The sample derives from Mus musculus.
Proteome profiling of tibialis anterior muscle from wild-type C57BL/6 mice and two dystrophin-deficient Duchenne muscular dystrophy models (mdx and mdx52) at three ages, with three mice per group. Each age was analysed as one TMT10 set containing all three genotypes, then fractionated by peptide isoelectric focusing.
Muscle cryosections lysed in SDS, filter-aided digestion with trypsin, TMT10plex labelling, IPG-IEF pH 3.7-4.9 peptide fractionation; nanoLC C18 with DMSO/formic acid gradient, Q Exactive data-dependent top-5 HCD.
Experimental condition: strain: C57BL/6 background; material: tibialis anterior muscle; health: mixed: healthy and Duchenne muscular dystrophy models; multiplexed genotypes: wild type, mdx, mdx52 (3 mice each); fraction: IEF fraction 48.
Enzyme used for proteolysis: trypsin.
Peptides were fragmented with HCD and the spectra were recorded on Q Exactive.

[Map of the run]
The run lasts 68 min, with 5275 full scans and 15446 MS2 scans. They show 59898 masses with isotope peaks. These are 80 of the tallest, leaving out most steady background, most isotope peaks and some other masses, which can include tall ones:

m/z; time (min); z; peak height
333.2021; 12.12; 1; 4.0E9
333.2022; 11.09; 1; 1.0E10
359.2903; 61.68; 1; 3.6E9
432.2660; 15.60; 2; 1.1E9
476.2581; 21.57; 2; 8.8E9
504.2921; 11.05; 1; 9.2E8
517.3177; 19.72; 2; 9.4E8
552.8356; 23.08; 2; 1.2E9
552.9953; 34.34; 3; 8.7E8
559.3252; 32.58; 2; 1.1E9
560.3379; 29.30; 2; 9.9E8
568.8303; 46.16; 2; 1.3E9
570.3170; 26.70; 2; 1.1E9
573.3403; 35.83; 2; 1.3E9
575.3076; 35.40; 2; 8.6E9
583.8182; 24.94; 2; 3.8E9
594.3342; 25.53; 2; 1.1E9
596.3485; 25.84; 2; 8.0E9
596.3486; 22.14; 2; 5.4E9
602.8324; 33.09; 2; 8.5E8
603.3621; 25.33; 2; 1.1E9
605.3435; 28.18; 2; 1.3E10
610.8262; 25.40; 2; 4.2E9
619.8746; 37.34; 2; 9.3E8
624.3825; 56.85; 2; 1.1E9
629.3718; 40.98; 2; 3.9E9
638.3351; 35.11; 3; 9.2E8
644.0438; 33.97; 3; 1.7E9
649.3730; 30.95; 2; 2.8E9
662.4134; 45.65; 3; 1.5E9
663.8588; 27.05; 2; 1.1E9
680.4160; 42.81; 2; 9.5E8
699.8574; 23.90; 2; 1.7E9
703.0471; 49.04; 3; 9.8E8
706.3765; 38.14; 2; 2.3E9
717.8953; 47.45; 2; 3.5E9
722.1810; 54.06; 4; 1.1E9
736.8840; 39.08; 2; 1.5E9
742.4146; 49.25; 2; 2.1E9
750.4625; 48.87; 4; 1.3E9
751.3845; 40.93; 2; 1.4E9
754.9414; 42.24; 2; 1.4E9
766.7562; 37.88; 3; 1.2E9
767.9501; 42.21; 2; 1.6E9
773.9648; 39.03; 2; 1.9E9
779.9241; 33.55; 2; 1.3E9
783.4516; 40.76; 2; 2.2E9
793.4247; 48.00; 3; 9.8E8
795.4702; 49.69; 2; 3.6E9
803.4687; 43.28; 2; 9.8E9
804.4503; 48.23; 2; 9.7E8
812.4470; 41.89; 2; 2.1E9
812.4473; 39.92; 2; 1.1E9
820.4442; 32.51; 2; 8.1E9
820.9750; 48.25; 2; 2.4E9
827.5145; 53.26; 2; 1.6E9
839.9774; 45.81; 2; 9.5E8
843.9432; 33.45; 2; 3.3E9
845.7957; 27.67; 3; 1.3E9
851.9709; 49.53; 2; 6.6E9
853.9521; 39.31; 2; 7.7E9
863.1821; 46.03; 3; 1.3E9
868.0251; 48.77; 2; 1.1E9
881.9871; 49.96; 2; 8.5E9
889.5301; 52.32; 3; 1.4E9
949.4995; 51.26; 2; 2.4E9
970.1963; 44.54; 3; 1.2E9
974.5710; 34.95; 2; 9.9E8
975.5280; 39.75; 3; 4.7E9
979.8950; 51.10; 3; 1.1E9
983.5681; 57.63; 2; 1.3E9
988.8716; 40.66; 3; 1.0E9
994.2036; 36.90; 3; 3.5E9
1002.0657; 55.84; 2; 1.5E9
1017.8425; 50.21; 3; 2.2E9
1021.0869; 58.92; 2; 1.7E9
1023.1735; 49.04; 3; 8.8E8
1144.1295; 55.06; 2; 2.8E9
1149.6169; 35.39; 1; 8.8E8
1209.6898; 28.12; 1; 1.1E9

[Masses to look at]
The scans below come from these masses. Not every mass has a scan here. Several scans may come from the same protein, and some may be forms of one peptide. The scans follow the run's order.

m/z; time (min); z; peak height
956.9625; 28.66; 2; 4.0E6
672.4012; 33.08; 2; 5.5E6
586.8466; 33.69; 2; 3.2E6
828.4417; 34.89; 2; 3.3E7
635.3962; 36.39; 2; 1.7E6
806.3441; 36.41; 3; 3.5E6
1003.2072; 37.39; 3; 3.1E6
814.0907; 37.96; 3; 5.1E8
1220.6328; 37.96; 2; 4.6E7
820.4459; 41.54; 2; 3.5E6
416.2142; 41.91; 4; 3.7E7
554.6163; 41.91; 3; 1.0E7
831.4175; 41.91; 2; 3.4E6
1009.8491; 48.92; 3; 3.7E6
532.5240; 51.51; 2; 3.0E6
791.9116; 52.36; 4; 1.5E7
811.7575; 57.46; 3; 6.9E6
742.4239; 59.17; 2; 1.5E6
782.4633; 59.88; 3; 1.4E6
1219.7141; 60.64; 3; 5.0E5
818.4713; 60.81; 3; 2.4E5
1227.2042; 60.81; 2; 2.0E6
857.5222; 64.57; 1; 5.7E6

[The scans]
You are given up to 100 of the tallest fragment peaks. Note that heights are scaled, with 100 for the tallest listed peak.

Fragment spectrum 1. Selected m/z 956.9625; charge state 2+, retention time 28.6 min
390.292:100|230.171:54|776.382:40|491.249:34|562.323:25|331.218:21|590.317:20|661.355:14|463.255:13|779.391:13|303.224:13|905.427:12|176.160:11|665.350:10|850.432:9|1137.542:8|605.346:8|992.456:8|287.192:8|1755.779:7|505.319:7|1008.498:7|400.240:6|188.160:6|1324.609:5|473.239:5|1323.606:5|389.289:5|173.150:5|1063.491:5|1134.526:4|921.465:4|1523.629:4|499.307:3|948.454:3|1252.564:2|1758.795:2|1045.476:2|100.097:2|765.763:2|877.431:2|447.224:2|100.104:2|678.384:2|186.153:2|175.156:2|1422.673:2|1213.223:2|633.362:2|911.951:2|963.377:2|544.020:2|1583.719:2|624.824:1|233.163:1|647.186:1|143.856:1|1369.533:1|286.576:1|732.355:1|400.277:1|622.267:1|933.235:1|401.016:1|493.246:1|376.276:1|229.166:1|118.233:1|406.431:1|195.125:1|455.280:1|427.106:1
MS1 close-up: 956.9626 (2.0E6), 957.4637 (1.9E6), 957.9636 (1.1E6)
Ranking: unidentified

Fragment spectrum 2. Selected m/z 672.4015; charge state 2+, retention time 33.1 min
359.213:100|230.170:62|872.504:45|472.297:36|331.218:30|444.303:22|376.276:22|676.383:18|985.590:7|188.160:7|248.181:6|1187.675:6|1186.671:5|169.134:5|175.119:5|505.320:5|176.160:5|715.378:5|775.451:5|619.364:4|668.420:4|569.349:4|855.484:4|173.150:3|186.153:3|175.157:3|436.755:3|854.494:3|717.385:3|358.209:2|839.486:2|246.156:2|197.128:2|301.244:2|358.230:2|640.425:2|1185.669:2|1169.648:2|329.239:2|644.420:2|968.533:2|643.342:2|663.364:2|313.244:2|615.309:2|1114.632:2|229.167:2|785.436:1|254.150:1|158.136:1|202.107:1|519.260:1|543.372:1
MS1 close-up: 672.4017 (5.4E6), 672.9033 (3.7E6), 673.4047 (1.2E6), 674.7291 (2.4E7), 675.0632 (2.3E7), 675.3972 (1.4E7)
Ranking:
#1 [TMT6plex]-EIPVGNEK[TMT6plex] | 99%
Source protein: Cathepsin K (Ctsk, P55097)
Peak identities: 169.134 -> internal PV-CO, 197.128 -> internal PV, 230.170 -> tag ion, 254.150 -> internal PVG, 331.218 -> a1, 359.213 -> b1, 376.276 -> y1, 436.755 -> y6++, 444.303 -> a2, 472.297 -> b2, 505.320 -> y2, 569.349 -> b3, 619.364 -> y3, 640.425 -> a4, 668.420 -> b4, 676.383 -> y4, 775.451 -> y5, 839.486 -> b6, 854.494 -> y6-H2O, 855.484 -> y6-NH3, 872.504 -> y6, 968.533 -> b7, 985.590 -> y7

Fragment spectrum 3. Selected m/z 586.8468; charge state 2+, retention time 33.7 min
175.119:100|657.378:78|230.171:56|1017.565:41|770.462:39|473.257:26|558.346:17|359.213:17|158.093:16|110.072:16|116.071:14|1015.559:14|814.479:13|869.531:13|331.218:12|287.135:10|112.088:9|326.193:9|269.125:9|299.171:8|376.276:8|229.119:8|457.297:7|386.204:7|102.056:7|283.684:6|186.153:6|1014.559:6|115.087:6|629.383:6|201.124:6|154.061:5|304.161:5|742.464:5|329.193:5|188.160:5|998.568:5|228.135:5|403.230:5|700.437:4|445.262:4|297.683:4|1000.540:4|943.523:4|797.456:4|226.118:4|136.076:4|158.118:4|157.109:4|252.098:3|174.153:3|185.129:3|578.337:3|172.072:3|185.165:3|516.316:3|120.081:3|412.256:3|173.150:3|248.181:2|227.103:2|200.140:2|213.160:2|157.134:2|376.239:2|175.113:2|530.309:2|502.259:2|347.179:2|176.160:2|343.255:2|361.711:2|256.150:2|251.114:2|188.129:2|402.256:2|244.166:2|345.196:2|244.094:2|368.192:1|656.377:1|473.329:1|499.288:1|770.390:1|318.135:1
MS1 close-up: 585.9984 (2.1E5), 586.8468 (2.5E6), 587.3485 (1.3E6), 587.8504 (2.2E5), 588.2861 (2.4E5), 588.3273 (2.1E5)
Ranking:
#1 [TMT6plex]-ENIAIVER | 98%
Source protein: Myosin-7 (Myh7, Q91Z83) (or a close relative)
Peak identities: 102.056 -> immonium E, 112.088 -> immonium R-NH3, 157.109 -> y1-H2O, 157.134 -> internal IA-CO, 158.093 -> y1-NH3, 175.119 -> y1, 185.129 -> internal IA, 185.165 -> internal IV-CO, 200.140 -> internal NI-CO, 201.124 -> internal VE-CO, 213.160 -> internal IV, 228.135 -> internal NI, 229.119 -> internal VE, 230.171 -> tag ion, 287.135 -> y2-NH3, 299.171 -> internal NIA, 304.161 -> y2, 331.218 -> a1, 359.213 -> b1, 386.204 -> y3-NH3, 403.230 -> y3, 412.256 -> internal NIAI, 445.262 -> a2, 473.257 -> b2, 499.288 -> y4-NH3, 516.316 -> y4, 558.346 -> a3, 578.337 -> precursor-NH3++, 629.383 -> a4, 657.378 -> b4, 700.437 -> y6, 742.464 -> a5, 770.462 -> b5, 797.456 -> y7-NH3, 814.479 -> y7, 869.531 -> b6, 998.568 -> b7

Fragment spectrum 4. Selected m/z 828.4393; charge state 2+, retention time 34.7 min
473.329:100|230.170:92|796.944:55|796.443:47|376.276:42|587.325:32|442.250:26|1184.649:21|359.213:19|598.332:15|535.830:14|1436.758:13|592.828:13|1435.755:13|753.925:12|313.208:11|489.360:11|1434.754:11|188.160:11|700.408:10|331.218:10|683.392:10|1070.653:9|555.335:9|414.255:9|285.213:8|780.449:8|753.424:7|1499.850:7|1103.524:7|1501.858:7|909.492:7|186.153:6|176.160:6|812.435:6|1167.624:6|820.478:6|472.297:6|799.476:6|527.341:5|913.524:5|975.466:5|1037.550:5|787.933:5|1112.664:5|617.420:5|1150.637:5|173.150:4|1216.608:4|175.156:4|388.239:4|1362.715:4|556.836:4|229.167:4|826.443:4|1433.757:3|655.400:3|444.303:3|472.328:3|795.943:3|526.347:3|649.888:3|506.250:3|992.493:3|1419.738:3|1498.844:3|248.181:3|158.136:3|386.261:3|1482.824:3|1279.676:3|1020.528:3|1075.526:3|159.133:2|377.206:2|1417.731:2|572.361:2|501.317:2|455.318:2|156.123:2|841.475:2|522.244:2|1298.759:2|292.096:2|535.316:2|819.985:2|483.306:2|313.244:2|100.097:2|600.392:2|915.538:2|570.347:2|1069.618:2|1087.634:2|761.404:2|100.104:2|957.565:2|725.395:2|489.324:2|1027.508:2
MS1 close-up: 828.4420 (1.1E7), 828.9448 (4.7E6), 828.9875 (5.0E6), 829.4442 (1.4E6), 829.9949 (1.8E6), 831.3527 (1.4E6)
Ranking:
#1 [TMT6plex]-M[Oxidation]ELQEM[Dioxidation]QLK[TMT6plex] | 40%
Source protein: Tropomyosin beta chain (Tpm2, P58774), if the peptide is right
Peak identities: 230.170 -> tag ion, 376.276 -> y1, 377.206 -> b1, 442.250 -> b2-CH4SO, 489.360 -> y2, 506.250 -> b2, 555.335 -> b3-CH4SO, 600.392 -> y3-NH3, 617.420 -> y3, 683.392 -> b4-CH4SO, 780.449 -> y4, 796.443 -> precursor-CH4SO++, 796.944 -> precursor-CH4SO++ iso1, 812.435 -> b5-CH4SO, 909.492 -> y5, 975.466 -> b6-CH4SO, 1020.528 -> y6-NH3, 1037.550 -> y6, 1103.524 -> b7-CH4SO, 1150.637 -> y7, 1216.608 -> b8-CH4SO, 1279.676 -> y8

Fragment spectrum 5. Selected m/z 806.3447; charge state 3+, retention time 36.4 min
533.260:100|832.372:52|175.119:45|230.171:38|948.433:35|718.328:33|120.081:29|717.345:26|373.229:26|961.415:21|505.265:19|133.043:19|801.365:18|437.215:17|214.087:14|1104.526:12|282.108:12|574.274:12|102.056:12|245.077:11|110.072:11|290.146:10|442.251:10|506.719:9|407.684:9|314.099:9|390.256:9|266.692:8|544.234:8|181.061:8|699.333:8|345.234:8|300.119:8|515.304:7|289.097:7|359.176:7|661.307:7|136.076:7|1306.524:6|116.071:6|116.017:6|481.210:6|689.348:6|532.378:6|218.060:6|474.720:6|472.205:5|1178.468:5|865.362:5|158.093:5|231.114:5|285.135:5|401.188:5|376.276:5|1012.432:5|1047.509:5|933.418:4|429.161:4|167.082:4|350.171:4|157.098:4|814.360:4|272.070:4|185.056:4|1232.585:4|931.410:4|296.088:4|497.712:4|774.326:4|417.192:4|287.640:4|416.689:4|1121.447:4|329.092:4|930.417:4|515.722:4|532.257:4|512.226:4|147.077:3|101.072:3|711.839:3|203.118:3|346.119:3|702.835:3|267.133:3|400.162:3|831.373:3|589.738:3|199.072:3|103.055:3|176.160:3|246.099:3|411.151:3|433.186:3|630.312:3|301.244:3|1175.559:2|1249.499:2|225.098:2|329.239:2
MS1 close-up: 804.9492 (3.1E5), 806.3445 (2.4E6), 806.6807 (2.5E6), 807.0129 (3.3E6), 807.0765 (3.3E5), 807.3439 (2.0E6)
Ranking:
#1 [TMT6plex]-E[Methyl]C[Carbamidomethyl]PSDEC[Carbamidomethyl]GAGVFM[Oxidation]GSHFDR | 90%
Source protein: Ubiquitin-ribosomal protein eS31 fusion protein (Rps27a, P62983)
Peak identities: 102.056 -> immonium E, 110.072 -> immonium H, 120.081 -> immonium F, 133.043 -> immonium C(cam), 157.098 -> internal GV, 158.093 -> y1-NH3, 175.119 -> y1, 218.060 -> internal C[Carbamidomethyl]G, 225.098 -> internal SH, 230.171 -> tag ion, 245.077 -> internal DE, 282.108 -> internal PSD-H2O, 285.135 -> internal HF, 287.640 -> y4++, 289.097 -> internal C[Carbamidomethyl]GA, 290.146 -> y2, 300.119 -> internal PSD, 345.234 -> a1, 346.119 -> internal C[Carbamidomethyl]GAG, 373.229 -> b1, 400.162 -> internal HFD, 401.188 -> y7-CH4SO++, 429.161 -> internal PSDE, 433.186 -> y7++, 437.215 -> y3, 474.720 -> y8-CH4SO++, 497.712 -> y8-H2O++, 505.265 -> a2, 506.719 -> y8++, 533.260 -> b2, 574.274 -> y4, 630.312 -> b3, 661.307 -> y5, 689.348 -> a4, 699.333 -> b4-H2O, 717.345 -> b4, 718.328 -> y6, 801.365 -> y7-CH4SO, 814.360 -> b5-H2O, 832.372 -> b5, 865.362 -> y7, 933.418 -> a6, 948.433 -> y8-CH4SO, 961.415 -> b6, 1012.432 -> y8, 1047.509 -> y9-CH4SO, 1104.526 -> y10-CH4SO, 1121.447 -> b7, 1175.559 -> y11-CH4SO, 1178.468 -> b8, 1232.585 -> y12-CH4SO, 1249.499 -> b9, 1306.524 -> b10

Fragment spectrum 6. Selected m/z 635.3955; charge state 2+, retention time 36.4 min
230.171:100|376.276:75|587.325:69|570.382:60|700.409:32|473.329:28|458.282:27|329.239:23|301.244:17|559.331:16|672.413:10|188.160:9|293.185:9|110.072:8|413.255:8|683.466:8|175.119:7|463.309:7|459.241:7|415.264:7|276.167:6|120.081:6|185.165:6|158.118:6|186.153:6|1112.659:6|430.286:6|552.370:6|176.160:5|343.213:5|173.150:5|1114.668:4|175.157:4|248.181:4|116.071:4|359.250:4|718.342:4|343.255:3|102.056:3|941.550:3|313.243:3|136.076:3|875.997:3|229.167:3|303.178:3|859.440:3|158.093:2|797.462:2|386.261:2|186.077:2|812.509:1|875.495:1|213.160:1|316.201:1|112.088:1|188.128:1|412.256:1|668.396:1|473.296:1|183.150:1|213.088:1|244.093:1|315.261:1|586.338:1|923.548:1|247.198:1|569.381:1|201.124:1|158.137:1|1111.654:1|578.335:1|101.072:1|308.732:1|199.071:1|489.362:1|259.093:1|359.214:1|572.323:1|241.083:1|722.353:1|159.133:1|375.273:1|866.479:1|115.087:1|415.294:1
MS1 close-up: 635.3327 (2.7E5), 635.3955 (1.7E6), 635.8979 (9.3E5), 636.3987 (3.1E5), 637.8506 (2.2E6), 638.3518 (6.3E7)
Ranking:
#1 [TMT6plex]-VEELPPK[TMT6plex] | 99%
Source protein: Protein PRRC2A (Prrc2a, Q7TSC1) (or a close relative)
Peak identities: 102.056 -> immonium E, 230.171 -> tag ion, 241.083 -> internal EE-H2O, 259.093 -> internal EE, 301.244 -> a1, 329.239 -> b1, 359.250 -> y1-NH3, 376.276 -> y1, 430.286 -> a2, 458.282 -> b2, 473.329 -> y2, 552.370 -> y3-H2O, 559.331 -> a3, 570.382 -> y3, 587.325 -> b3, 672.413 -> a4, 683.466 -> y4, 700.409 -> b4, 797.462 -> b5, 812.509 -> y5, 923.548 -> y6-H2O, 941.550 -> y6

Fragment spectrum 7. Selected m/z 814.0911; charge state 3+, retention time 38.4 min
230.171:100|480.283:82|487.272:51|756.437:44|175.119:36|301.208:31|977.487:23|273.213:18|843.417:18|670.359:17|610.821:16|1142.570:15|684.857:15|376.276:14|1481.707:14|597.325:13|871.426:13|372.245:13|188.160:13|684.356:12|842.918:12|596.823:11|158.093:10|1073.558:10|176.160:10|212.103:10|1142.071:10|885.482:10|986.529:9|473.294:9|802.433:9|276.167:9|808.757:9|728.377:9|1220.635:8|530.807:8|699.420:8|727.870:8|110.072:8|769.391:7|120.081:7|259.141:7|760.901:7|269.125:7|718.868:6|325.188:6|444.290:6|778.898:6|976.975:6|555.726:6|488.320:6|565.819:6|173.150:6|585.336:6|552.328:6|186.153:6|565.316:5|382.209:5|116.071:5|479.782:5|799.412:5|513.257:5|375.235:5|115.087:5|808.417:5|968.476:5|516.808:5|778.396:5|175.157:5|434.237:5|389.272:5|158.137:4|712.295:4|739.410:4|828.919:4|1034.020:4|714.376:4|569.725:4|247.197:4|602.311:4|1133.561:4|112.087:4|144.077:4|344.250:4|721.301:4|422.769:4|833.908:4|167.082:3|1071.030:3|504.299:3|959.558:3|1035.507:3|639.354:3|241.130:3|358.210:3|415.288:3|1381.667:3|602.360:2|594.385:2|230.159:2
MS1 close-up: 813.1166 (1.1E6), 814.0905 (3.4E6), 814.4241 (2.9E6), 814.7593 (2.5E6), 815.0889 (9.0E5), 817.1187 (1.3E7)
Ranking:
#1 [TMT6plex]-AADK[TMT6plex]DTC[Carbamidomethyl]FSTEGPNLVTR | 99%
Source protein: Albumin (Alb, P07724)
Peak identities: 112.087 -> immonium R-NH3, 120.081 -> immonium F, 158.093 -> y1-NH3, 175.119 -> y1, 212.103 -> internal PN, 230.171 -> tag ion, 259.141 -> y2-NH3, 269.125 -> internal GPN, 273.213 -> a1, 276.167 -> y2, 301.208 -> b1, 325.188 -> internal PNL, 344.250 -> a2, 358.210 -> y3-NH3, 372.245 -> b2, 375.235 -> y3, 382.209 -> internal GPNL, 422.769 -> b4++, 434.237 -> y8-H2O++, 473.294 -> internal DK[TMT6plex], 480.283 -> b5++, 487.272 -> b3, 488.320 -> y4, 530.807 -> b6++, 585.336 -> y5-NH3, 602.311 -> b7-NH3++, 602.360 -> y5, 610.821 -> b7++, 684.356 -> b8++, 684.857 -> b8++ iso1, 699.420 -> y6, 718.868 -> b9-H2O++, 727.870 -> b9++, 728.377 -> b9++ iso1, 739.410 -> y7-NH3, 756.437 -> y7, 769.391 -> b10-H2O++, 778.396 -> b10++, 778.898 -> b10++ iso1, 808.417 -> precursor-NH3+++, 808.757 -> precursor-NH3+++ iso1, 833.908 -> b11-H2O++, 842.918 -> b11++, 843.417 -> b11++ iso1, 871.426 -> b12++, 885.482 -> y8, 959.558 -> b5, 976.975 -> b14++, 986.529 -> y9, 1073.558 -> y10, 1220.635 -> b7, 1481.707 -> y13

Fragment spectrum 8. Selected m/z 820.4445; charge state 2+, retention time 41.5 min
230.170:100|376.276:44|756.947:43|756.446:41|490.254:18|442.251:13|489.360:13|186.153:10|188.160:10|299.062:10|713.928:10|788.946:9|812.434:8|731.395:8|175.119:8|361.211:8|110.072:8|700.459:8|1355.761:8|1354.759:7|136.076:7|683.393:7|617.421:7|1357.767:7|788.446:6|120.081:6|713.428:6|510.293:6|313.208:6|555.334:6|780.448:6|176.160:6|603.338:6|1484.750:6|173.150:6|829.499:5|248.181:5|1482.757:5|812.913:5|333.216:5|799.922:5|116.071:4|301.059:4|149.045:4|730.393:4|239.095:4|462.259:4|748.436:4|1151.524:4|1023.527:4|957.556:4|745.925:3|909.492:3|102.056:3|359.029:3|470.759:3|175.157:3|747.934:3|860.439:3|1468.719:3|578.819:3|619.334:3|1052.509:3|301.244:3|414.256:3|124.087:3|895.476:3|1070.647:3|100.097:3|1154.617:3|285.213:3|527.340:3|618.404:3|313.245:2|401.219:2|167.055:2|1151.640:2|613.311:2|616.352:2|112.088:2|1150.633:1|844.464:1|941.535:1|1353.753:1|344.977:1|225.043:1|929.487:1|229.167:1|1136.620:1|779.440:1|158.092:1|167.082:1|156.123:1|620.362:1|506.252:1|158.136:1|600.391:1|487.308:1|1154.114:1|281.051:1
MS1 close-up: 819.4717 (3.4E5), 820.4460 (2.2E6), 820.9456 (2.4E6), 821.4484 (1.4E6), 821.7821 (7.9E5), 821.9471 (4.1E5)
Ranking:
#1 [TMT6plex]-MELQEM[Dioxidation]QLK[TMT6plex] | 90%
Source protein: Tropomyosin beta chain (Tpm2, P58774)
Peak identities: 102.056 -> immonium E, 230.170 -> tag ion, 333.216 -> a1, 361.211 -> b1, 376.276 -> y1, 462.259 -> a2, 489.360 -> y2, 490.254 -> b2, 600.391 -> y3-NH3, 603.338 -> b3, 617.421 -> y3, 731.395 -> b4, 780.448 -> y4, 860.439 -> b5, 909.492 -> y5, 1150.633 -> y7, 1151.524 -> b7, 1151.640 -> y7 iso1

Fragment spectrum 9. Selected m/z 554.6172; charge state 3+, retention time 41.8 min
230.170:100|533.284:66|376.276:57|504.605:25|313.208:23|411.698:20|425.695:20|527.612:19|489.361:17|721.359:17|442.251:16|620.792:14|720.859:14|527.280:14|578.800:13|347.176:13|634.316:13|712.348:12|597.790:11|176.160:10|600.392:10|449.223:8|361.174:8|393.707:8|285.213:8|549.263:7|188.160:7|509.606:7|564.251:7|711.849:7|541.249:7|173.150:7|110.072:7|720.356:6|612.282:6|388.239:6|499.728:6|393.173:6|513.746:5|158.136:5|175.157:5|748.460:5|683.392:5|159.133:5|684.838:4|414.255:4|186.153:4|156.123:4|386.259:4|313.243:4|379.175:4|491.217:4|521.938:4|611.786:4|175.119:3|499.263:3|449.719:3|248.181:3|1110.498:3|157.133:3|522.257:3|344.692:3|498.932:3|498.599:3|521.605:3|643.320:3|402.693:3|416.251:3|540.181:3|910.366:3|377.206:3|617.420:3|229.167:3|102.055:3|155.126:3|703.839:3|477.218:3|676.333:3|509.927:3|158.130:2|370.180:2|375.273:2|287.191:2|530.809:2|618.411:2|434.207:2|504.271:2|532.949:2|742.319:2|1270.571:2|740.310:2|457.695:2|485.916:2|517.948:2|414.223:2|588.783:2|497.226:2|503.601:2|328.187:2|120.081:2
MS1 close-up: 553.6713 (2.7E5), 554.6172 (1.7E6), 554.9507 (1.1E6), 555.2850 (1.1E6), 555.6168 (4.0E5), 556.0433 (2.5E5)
Compared with scan 8, this peptide measures about 21.96 Da heavier. Recurring here: scan 8's y1, y2 and y3.
Ranking:
#1 [TMT6plex]-M[Oxidation]ELQEMQLK[TMT6plex] with a calcium ion in place of two protons (+37.947 Da) (unlocalised) | 90%
Source protein: Tropomyosin beta chain (Tpm2, P58774)
Peak identities: 102.055 -> immonium E, 230.170 -> tag ion, 376.276 -> y1, 377.206 -> b1, 442.251 -> b2-CH4SO, 449.223 -> y5-H2O++, 449.719 -> y5-NH3++, 489.361 -> y2, 513.746 -> y6-NH3++, 522.257 -> y6++, 533.284 -> precursor-CH4SO+++, 578.800 -> y7++, 600.392 -> y3-NH3, 617.420 -> y3, 634.316 -> y8-H2O++, 643.320 -> y8++, 683.392 -> b4-CH4SO, 748.460 -> y4

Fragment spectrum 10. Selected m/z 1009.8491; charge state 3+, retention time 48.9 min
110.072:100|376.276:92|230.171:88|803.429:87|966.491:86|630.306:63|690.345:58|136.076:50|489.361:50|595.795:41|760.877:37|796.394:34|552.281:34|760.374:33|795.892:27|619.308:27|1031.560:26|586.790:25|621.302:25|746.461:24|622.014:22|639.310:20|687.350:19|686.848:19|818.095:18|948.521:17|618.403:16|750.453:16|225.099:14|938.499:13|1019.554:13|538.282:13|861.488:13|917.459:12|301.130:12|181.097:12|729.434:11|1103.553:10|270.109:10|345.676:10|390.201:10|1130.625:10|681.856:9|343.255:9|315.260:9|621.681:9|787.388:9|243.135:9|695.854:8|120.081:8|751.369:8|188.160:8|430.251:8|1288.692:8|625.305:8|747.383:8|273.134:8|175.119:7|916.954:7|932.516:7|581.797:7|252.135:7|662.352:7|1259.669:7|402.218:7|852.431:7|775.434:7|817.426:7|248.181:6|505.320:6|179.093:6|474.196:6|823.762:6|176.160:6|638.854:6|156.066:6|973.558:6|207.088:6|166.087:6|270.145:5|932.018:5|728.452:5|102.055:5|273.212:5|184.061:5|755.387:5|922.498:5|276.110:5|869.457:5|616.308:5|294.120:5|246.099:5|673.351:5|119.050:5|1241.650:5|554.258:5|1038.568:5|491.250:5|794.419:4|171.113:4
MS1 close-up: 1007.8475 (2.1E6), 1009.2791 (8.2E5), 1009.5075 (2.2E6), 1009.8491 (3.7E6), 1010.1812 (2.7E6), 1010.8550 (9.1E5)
Ranking:
#1 [TMT6plex]-C[Carbamidomethyl]TQALYHSSIEALEVM[Oxidation]SDQELK[TMT6plex] selected as M+1 | 99%
Source protein: Tyrosine--tRNA ligase, mitochondrial (Yars2, Q8BYL4)
Peak identities: 102.055 -> immonium E, 110.072 -> immonium H, 136.076 -> immonium Y, 207.088 -> internal HS-H2O, 225.099 -> internal HS, 230.171 -> tag ion, 243.135 -> internal IE, 273.134 -> internal YH-CO, 301.130 -> internal YH, 376.276 -> y1, 390.201 -> b1, 489.361 -> y2, 491.250 -> b2, 552.281 -> b7++, 586.790 -> b8-H2O++, 595.795 -> b8++, 618.403 -> y3, 619.308 -> b3, 630.306 -> b9-H2O++, 639.310 -> b9++, 662.352 -> a4, 686.848 -> b10-H2O++, 687.350 -> b10-H2O++ iso1, 690.345 -> b4, 695.854 -> b10++, 728.452 -> y4-H2O, 729.434 -> y4-NH3, 746.461 -> y4, 751.369 -> b11-H2O++, 760.374 -> b11++, 760.877 -> b11++ iso1, 775.434 -> a5, 795.892 -> b12++, 796.394 -> b12++ iso1, 803.429 -> b5, 852.431 -> b13++, 861.488 -> y5, 916.954 -> b14++, 917.459 -> b14++ iso1, 938.499 -> a6, 948.521 -> y6, 966.491 -> b6, 1031.560 -> y7-CH4SO, 1103.553 -> b7, 1130.625 -> y8-CH4SO, 1259.669 -> y9-CH4SO

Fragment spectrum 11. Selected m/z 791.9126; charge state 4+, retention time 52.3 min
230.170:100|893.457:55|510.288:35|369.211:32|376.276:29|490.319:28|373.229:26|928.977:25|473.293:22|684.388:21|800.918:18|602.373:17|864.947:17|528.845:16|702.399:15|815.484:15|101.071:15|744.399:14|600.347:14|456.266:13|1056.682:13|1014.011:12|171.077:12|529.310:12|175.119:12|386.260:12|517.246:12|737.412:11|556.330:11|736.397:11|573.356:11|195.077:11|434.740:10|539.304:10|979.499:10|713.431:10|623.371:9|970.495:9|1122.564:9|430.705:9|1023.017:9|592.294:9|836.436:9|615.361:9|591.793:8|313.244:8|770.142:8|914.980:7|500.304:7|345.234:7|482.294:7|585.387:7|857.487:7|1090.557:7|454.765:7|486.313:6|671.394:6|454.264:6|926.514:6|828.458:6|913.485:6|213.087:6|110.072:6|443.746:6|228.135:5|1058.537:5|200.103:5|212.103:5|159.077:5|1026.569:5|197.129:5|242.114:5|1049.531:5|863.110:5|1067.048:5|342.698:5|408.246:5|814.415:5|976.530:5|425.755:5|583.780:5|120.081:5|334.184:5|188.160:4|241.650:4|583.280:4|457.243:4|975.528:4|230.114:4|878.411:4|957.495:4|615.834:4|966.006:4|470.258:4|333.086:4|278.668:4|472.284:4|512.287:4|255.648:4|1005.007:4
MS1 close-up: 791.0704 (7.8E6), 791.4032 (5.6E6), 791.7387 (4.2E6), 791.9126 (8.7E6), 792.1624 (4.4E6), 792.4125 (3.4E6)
Ranking:
#1 [TMT6plex]-E[Methyl]LEEISERLEEAGGATSVQIE[Methyl]M[Oxidation]NK[TMT6plex] | 90%
Source protein: Myosin-7 (Myh7, Q91Z83) (or a close relative)
Peak identities: 101.071 -> immonium Q, 212.103 -> internal GAT-H2O, 230.114 -> internal GAT, 230.170 -> tag ion, 345.234 -> a1, 373.229 -> b1, 376.276 -> y1, 473.293 -> y2-NH3, 486.313 -> b2, 490.319 -> y2, 573.356 -> y3-CH4SO, 615.361 -> b3, 736.397 -> b10++, 744.399 -> b4, 800.918 -> b11++, 836.436 -> b12++, 857.487 -> b5, 864.947 -> b13++, 893.457 -> b14++, 928.977 -> b15++, 970.495 -> b16-H2O++, 979.499 -> b16++, 1014.011 -> b17-H2O++, 1023.017 -> b17++

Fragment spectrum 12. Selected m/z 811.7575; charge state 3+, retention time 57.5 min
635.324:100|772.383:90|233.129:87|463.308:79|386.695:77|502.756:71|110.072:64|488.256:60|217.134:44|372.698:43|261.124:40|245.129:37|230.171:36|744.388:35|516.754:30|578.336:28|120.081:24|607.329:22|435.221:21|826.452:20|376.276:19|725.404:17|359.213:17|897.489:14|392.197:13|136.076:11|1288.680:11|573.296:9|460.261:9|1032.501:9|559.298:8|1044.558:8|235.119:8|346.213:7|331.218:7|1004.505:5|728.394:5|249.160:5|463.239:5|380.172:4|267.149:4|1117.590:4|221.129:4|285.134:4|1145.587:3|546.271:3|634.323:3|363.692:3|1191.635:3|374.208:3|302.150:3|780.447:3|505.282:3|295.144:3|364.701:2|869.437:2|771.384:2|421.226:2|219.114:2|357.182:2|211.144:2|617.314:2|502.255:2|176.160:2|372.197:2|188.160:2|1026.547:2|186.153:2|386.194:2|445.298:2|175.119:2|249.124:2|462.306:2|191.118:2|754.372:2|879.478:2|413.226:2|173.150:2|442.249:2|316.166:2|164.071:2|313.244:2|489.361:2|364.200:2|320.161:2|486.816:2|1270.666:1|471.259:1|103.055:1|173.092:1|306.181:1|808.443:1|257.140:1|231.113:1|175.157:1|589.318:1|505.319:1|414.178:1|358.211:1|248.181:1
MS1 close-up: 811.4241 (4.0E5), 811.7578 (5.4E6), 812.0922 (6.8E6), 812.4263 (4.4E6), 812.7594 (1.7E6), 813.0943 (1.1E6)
Ranking:
#1 [TMT6plex]-EEFHPYIPFFATFDSK[TMT6plex] | 99%
Source protein: Calsequestrin-1 (Casq1, O09165)
Peak identities: 110.072 -> immonium H, 120.081 -> immonium F, 136.076 -> immonium Y, 173.092 -> internal AT, 191.118 -> internal FA-CO, 211.144 -> internal IP, 217.134 -> internal PF-CO, 219.114 -> internal FA, 221.129 -> internal TF-CO, 230.171 -> tag ion, 231.113 -> internal TF-H2O, 233.129 -> internal PY-CO, 235.119 -> internal HP, 245.129 -> internal PF, 249.124 -> internal TF, 257.140 -> internal FH-CO, 261.124 -> internal PY, 267.149 -> internal FF-CO, 285.134 -> internal FH, 295.144 -> internal FF, 302.150 -> internal FAT-H2O, 320.161 -> internal FAT, 331.218 -> a1, 358.211 -> internal IPF, 359.213 -> b1, 374.208 -> internal PYI, 376.276 -> y1, 386.695 -> b4++, 392.197 -> internal PFF, 414.178 -> internal EFH, 435.221 -> b5++, 445.298 -> y2-H2O, 460.261 -> a2, 463.308 -> y2, 471.259 -> internal PYIP, 488.256 -> b2, 505.282 -> internal IPFF, 516.754 -> b6++, 573.296 -> b7++, 578.336 -> y3, 607.329 -> a3, 617.314 -> b3-H2O, 635.324 -> b3, 725.404 -> y4, 744.388 -> a4, 754.372 -> b4-H2O, 772.383 -> b4, 808.443 -> y5-H2O, 826.452 -> y5, 869.437 -> b5, 879.478 -> y6-H2O, 897.489 -> y6, 1004.505 -> a6, 1026.547 -> y7-H2O, 1032.501 -> b6, 1044.558 -> y7, 1117.590 -> a7, 1145.587 -> b7, 1191.635 -> y8, 1270.666 -> y9-H2O, 1288.680 -> y9

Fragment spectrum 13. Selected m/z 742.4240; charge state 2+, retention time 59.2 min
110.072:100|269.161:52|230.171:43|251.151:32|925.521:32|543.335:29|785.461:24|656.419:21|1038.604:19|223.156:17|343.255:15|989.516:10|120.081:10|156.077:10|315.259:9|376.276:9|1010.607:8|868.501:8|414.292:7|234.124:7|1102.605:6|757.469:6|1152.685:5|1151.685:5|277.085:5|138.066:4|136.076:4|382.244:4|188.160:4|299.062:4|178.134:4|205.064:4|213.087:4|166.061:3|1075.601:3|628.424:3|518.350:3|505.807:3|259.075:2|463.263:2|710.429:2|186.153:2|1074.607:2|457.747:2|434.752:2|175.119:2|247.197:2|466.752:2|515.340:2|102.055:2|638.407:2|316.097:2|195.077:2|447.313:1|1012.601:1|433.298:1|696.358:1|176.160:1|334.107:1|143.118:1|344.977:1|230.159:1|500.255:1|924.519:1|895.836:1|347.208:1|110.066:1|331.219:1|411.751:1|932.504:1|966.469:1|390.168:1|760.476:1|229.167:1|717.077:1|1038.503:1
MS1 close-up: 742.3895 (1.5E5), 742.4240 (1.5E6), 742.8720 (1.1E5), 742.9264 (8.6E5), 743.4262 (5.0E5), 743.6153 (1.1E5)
Ranking:
#1 [TMT6plex]-IAELEM[Oxidation]GLLHL | 99%
Source protein: Cytoplasmic dynein 1 heavy chain 1 (Dync1h1, Q9JHU4)
Peak identities: 102.055 -> immonium E, 110.072 -> immonium H, 205.064 -> internal M[Oxidation]G, 230.171 -> tag ion, 251.151 -> y2-H2O, 259.075 -> internal EM[Oxidation]-H2O, 269.161 -> y2, 277.085 -> internal EM[Oxidation], 315.259 -> a1, 316.097 -> internal EM[Oxidation]G-H2O, 334.107 -> internal EM[Oxidation]G, 343.255 -> b1, 382.244 -> y3, 390.168 -> internal LEM[Oxidation], 414.292 -> b2, 515.340 -> a3, 543.335 -> b3, 628.424 -> a4, 638.407 -> b4-H2O, 656.419 -> b4, 710.429 -> precursor-CH4SO++, 757.469 -> a5, 785.461 -> b5, 868.501 -> b6-CH4SO, 925.521 -> b7-CH4SO, 932.504 -> b6, 989.516 -> b7, 1038.604 -> b8-CH4SO, 1074.607 -> a8, 1102.605 -> b8, 1151.685 -> b9-CH4SO, 1152.685 -> b9-CH4SO iso1

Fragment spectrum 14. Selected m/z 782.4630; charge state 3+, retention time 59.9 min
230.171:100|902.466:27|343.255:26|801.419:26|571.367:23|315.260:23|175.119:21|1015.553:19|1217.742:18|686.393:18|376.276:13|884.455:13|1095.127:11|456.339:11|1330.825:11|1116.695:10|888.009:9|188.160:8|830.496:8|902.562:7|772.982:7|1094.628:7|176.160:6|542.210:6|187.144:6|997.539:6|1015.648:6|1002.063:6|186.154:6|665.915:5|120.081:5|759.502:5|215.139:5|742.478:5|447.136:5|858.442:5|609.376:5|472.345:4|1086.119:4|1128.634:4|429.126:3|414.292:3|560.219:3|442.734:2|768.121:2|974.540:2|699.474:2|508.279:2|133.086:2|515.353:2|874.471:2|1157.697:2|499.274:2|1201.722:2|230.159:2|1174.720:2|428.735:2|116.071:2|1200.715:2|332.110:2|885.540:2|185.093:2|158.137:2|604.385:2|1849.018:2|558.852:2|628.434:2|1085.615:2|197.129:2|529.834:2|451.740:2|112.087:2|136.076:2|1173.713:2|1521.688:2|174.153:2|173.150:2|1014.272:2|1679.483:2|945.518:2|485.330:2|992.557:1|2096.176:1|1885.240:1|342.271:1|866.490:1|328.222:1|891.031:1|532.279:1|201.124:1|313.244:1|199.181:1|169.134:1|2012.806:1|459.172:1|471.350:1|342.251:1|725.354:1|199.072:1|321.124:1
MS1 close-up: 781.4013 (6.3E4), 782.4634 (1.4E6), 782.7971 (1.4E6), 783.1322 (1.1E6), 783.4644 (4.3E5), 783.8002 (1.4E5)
Ranking:
#1 [TMT6plex]-ILDDDTIITTLE[Methyl]NLK[TMT6plex]R | 90%
Source protein: Cytoplasmic dynein 1 heavy chain 1 (Dync1h1, Q9JHU4)
Peak identities: 112.087 -> immonium R-NH3, 175.119 -> y1, 187.144 -> internal TI-CO, 197.129 -> internal TI-H2O, 215.139 -> internal TI, 230.171 -> tag ion, 315.260 -> a1, 328.222 -> internal TII, 332.110 -> internal DDT, 343.255 -> b1, 447.136 -> internal DDDT, 456.339 -> b2, 459.172 -> internal LDDD, 471.350 -> internal LK[TMT6plex], 515.353 -> y2-NH3, 558.852 -> y7++, 571.367 -> b3, 609.376 -> y8++, 628.434 -> y3-NH3, 665.915 -> y9++, 686.393 -> b4, 742.478 -> y4-NH3, 759.502 -> y4, 772.982 -> y11++, 801.419 -> b5, 830.496 -> y12++, 874.471 -> a6, 884.455 -> b6-H2O, 885.540 -> y5-NH3, 888.009 -> y13++, 902.466 -> b6, 902.562 -> y5, 945.518 -> y14++, 997.539 -> b7-H2O, 1002.063 -> y15++, 1015.553 -> b7, 1015.648 -> y6, 1116.695 -> y7, 1128.634 -> b8, 1200.715 -> y8-NH3, 1201.722 -> y8-NH3 iso1, 1217.742 -> y8, 1330.825 -> y9

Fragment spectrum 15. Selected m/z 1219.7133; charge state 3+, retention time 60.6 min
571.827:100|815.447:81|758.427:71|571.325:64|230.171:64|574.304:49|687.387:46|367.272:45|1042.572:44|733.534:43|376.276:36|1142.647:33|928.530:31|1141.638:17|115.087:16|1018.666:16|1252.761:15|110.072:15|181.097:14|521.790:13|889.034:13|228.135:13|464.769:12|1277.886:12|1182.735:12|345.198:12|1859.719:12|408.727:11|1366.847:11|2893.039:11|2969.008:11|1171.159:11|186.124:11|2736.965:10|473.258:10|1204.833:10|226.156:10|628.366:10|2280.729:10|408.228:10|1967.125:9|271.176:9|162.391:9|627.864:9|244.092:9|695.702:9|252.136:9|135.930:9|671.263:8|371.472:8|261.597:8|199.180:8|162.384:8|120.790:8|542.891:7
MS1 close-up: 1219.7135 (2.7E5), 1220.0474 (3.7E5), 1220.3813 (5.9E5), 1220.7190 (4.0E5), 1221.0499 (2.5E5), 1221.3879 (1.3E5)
Ranking:
#1 [TMT6plex]-DAGTIAGLNVLRIIN[Deamidated]EPTAAAIAYGLDK[TMT6plex]K[TMT6plex] | 80%
#2 [TMT6plex]-DAGTIAGLNVLRIINEPTAAAIAYGLDK[TMT6plex]K[TMT6plex] selected as M+1 | 5%
Either deamidation, or the instrument picked a heavier isotope.
Source protein: Heat shock cognate 71 kDa protein (Hspa8, P63017)
Peak identities under the best match: 228.135 -> internal LN, 230.171 -> tag ion, 345.198 -> b1, 367.272 -> y2++, 376.276 -> y1, 473.258 -> b3, 574.304 -> b4, 687.387 -> b5, 733.534 -> y2, 758.427 -> b6, 815.447 -> b7, 889.034 -> y13++, 928.530 -> b8, 1018.666 -> y5, 1042.572 -> b9, 1141.638 -> b10, 1252.761 -> y7

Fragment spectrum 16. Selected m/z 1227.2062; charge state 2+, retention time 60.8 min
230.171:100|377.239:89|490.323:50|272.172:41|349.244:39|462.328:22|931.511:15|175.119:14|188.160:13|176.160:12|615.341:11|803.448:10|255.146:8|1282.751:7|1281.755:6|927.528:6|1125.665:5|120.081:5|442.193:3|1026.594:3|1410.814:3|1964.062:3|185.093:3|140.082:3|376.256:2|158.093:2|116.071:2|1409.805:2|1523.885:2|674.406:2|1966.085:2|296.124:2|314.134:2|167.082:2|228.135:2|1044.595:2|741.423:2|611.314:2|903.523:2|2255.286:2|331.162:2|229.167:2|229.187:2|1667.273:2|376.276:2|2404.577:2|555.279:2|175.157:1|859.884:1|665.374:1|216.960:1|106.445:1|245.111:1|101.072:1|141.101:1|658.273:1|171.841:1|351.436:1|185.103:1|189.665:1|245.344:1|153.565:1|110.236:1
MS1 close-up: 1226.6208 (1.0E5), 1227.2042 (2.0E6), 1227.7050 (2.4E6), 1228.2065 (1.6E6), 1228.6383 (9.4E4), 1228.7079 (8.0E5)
Ranking:
#1 [TMT6plex]-FLPSEQIQGVVVSVINLEPR | 99%
Source protein: Cartilage intermediate layer protein 1 (Cilp, Q66K08)
Peak identities: 101.072 -> immonium Q, 120.081 -> immonium F, 158.093 -> y1-NH3, 167.082 -> internal PS-H2O, 175.119 -> y1, 185.093 -> internal PS, 228.135 -> internal IN, 230.171 -> tag ion, 255.146 -> y2-NH3, 272.172 -> y2, 296.124 -> internal PSE-H2O, 314.134 -> internal PSE, 349.244 -> a1, 377.239 -> b1, 442.193 -> internal PSEQ, 462.328 -> a2, 490.323 -> b2, 555.279 -> internal PSEQI, 611.314 -> y5-NH3, 674.406 -> b4, 741.423 -> y6, 803.448 -> b5, 927.528 -> y8, 931.511 -> b6, 1026.594 -> y9, 1044.595 -> b7, 1125.665 -> y10, 1281.755 -> y12, 1282.751 -> y12 iso1, 1409.805 -> y13, 1410.814 -> y13 iso1

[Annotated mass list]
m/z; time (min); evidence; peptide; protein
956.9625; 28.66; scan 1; unknown; -
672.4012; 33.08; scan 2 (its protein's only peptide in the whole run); [TMT6plex]-EIPVGNEK[TMT6plex]; Ctsk (rests on one peptide)
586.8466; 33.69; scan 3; [TMT6plex]-ENIAIVER; Myh7 (or a close relative)
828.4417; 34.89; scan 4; [TMT6plex]-M[Oxidation]ELQEM[Dioxidation]QLK[TMT6plex] (only a guess); Tpm2, if the peptide is right
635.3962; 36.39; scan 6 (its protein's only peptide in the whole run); [TMT6plex]-VEELPPK[TMT6plex]; Prrc2a (or a close relative) (rests on one peptide)
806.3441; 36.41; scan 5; [TMT6plex]-E[Methyl]C[Carbamidomethyl]PSDEC[Carbamidomethyl]GAGVFM[Oxidation]GSHFDR; Rps27a
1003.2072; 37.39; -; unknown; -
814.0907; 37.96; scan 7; [TMT6plex]-AADK[TMT6plex]DTC[Carbamidomethyl]FSTEGPNLVTR; Alb
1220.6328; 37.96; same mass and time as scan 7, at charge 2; [TMT6plex]-AADK[TMT6plex]DTC[Carbamidomethyl]FSTEGPNLVTR; Alb
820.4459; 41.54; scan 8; [TMT6plex]-MELQEM[Dioxidation]QLK[TMT6plex]; Tpm2
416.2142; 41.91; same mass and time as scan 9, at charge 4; [TMT6plex]-M[Oxidation]ELQEMQLK[TMT6plex] plus a calcium ion in place of two protons (+37.947 Da), site not determined; Tpm2
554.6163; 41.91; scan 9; [TMT6plex]-M[Oxidation]ELQEMQLK[TMT6plex] + a calcium ion in place of two protons (+37.947 Da) (site open); Tpm2
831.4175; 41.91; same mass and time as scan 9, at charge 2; [TMT6plex]-M[Oxidation]ELQEMQLK[TMT6plex] + a calcium ion in place of two protons (+37.947 Da) (site open); Tpm2
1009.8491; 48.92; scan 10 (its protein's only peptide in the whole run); [TMT6plex]-C[Carbamidomethyl]TQALYHSSIEALEVM[Oxidation]SDQELK[TMT6plex] selected as M+1; Yars2 (rests on one peptide)
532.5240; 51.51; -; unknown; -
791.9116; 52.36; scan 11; [TMT6plex]-E[Methyl]LEEISERLEEAGGATSVQIE[Methyl]M[Oxidation]NK[TMT6plex]; Myh7 (or a close relative)
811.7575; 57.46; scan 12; [TMT6plex]-EEFHPYIPFFATFDSK[TMT6plex]; Casq1
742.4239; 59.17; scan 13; [TMT6plex]-IAELEM[Oxidation]GLLHL; Dync1h1
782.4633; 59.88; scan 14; [TMT6plex]-ILDDDTIITTLE[Methyl]NLK[TMT6plex]R; Dync1h1
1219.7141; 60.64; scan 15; [TMT6plex]-DAGTIAGLNVLRIIN[Deamidated]EPTAAAIAYGLDK[TMT6plex]K[TMT6plex] (uncertain); Hspa8
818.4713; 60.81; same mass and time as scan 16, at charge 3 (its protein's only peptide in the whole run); [TMT6plex]-FLPSEQIQGVVVSVINLEPR; Cilp (rests on one peptide)
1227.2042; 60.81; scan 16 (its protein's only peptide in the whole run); [TMT6plex]-FLPSEQIQGVVVSVINLEPR; Cilp (rests on one peptide)
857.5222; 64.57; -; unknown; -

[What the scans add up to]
- Scans 3 and 11: 2 peptides of Myosin-7 (Myh7, Q91Z83). These scans cover residues 1142-1165 and 1669-1676 of its 1935 residues. Each could also come from a close relative.
- Scans 13 and 14: 2 peptides of Cytoplasmic dynein 1 heavy chain 1 (Dync1h1, Q9JHU4). These scans cover residues 184-194 and 3758-3773 of its 4644 residues.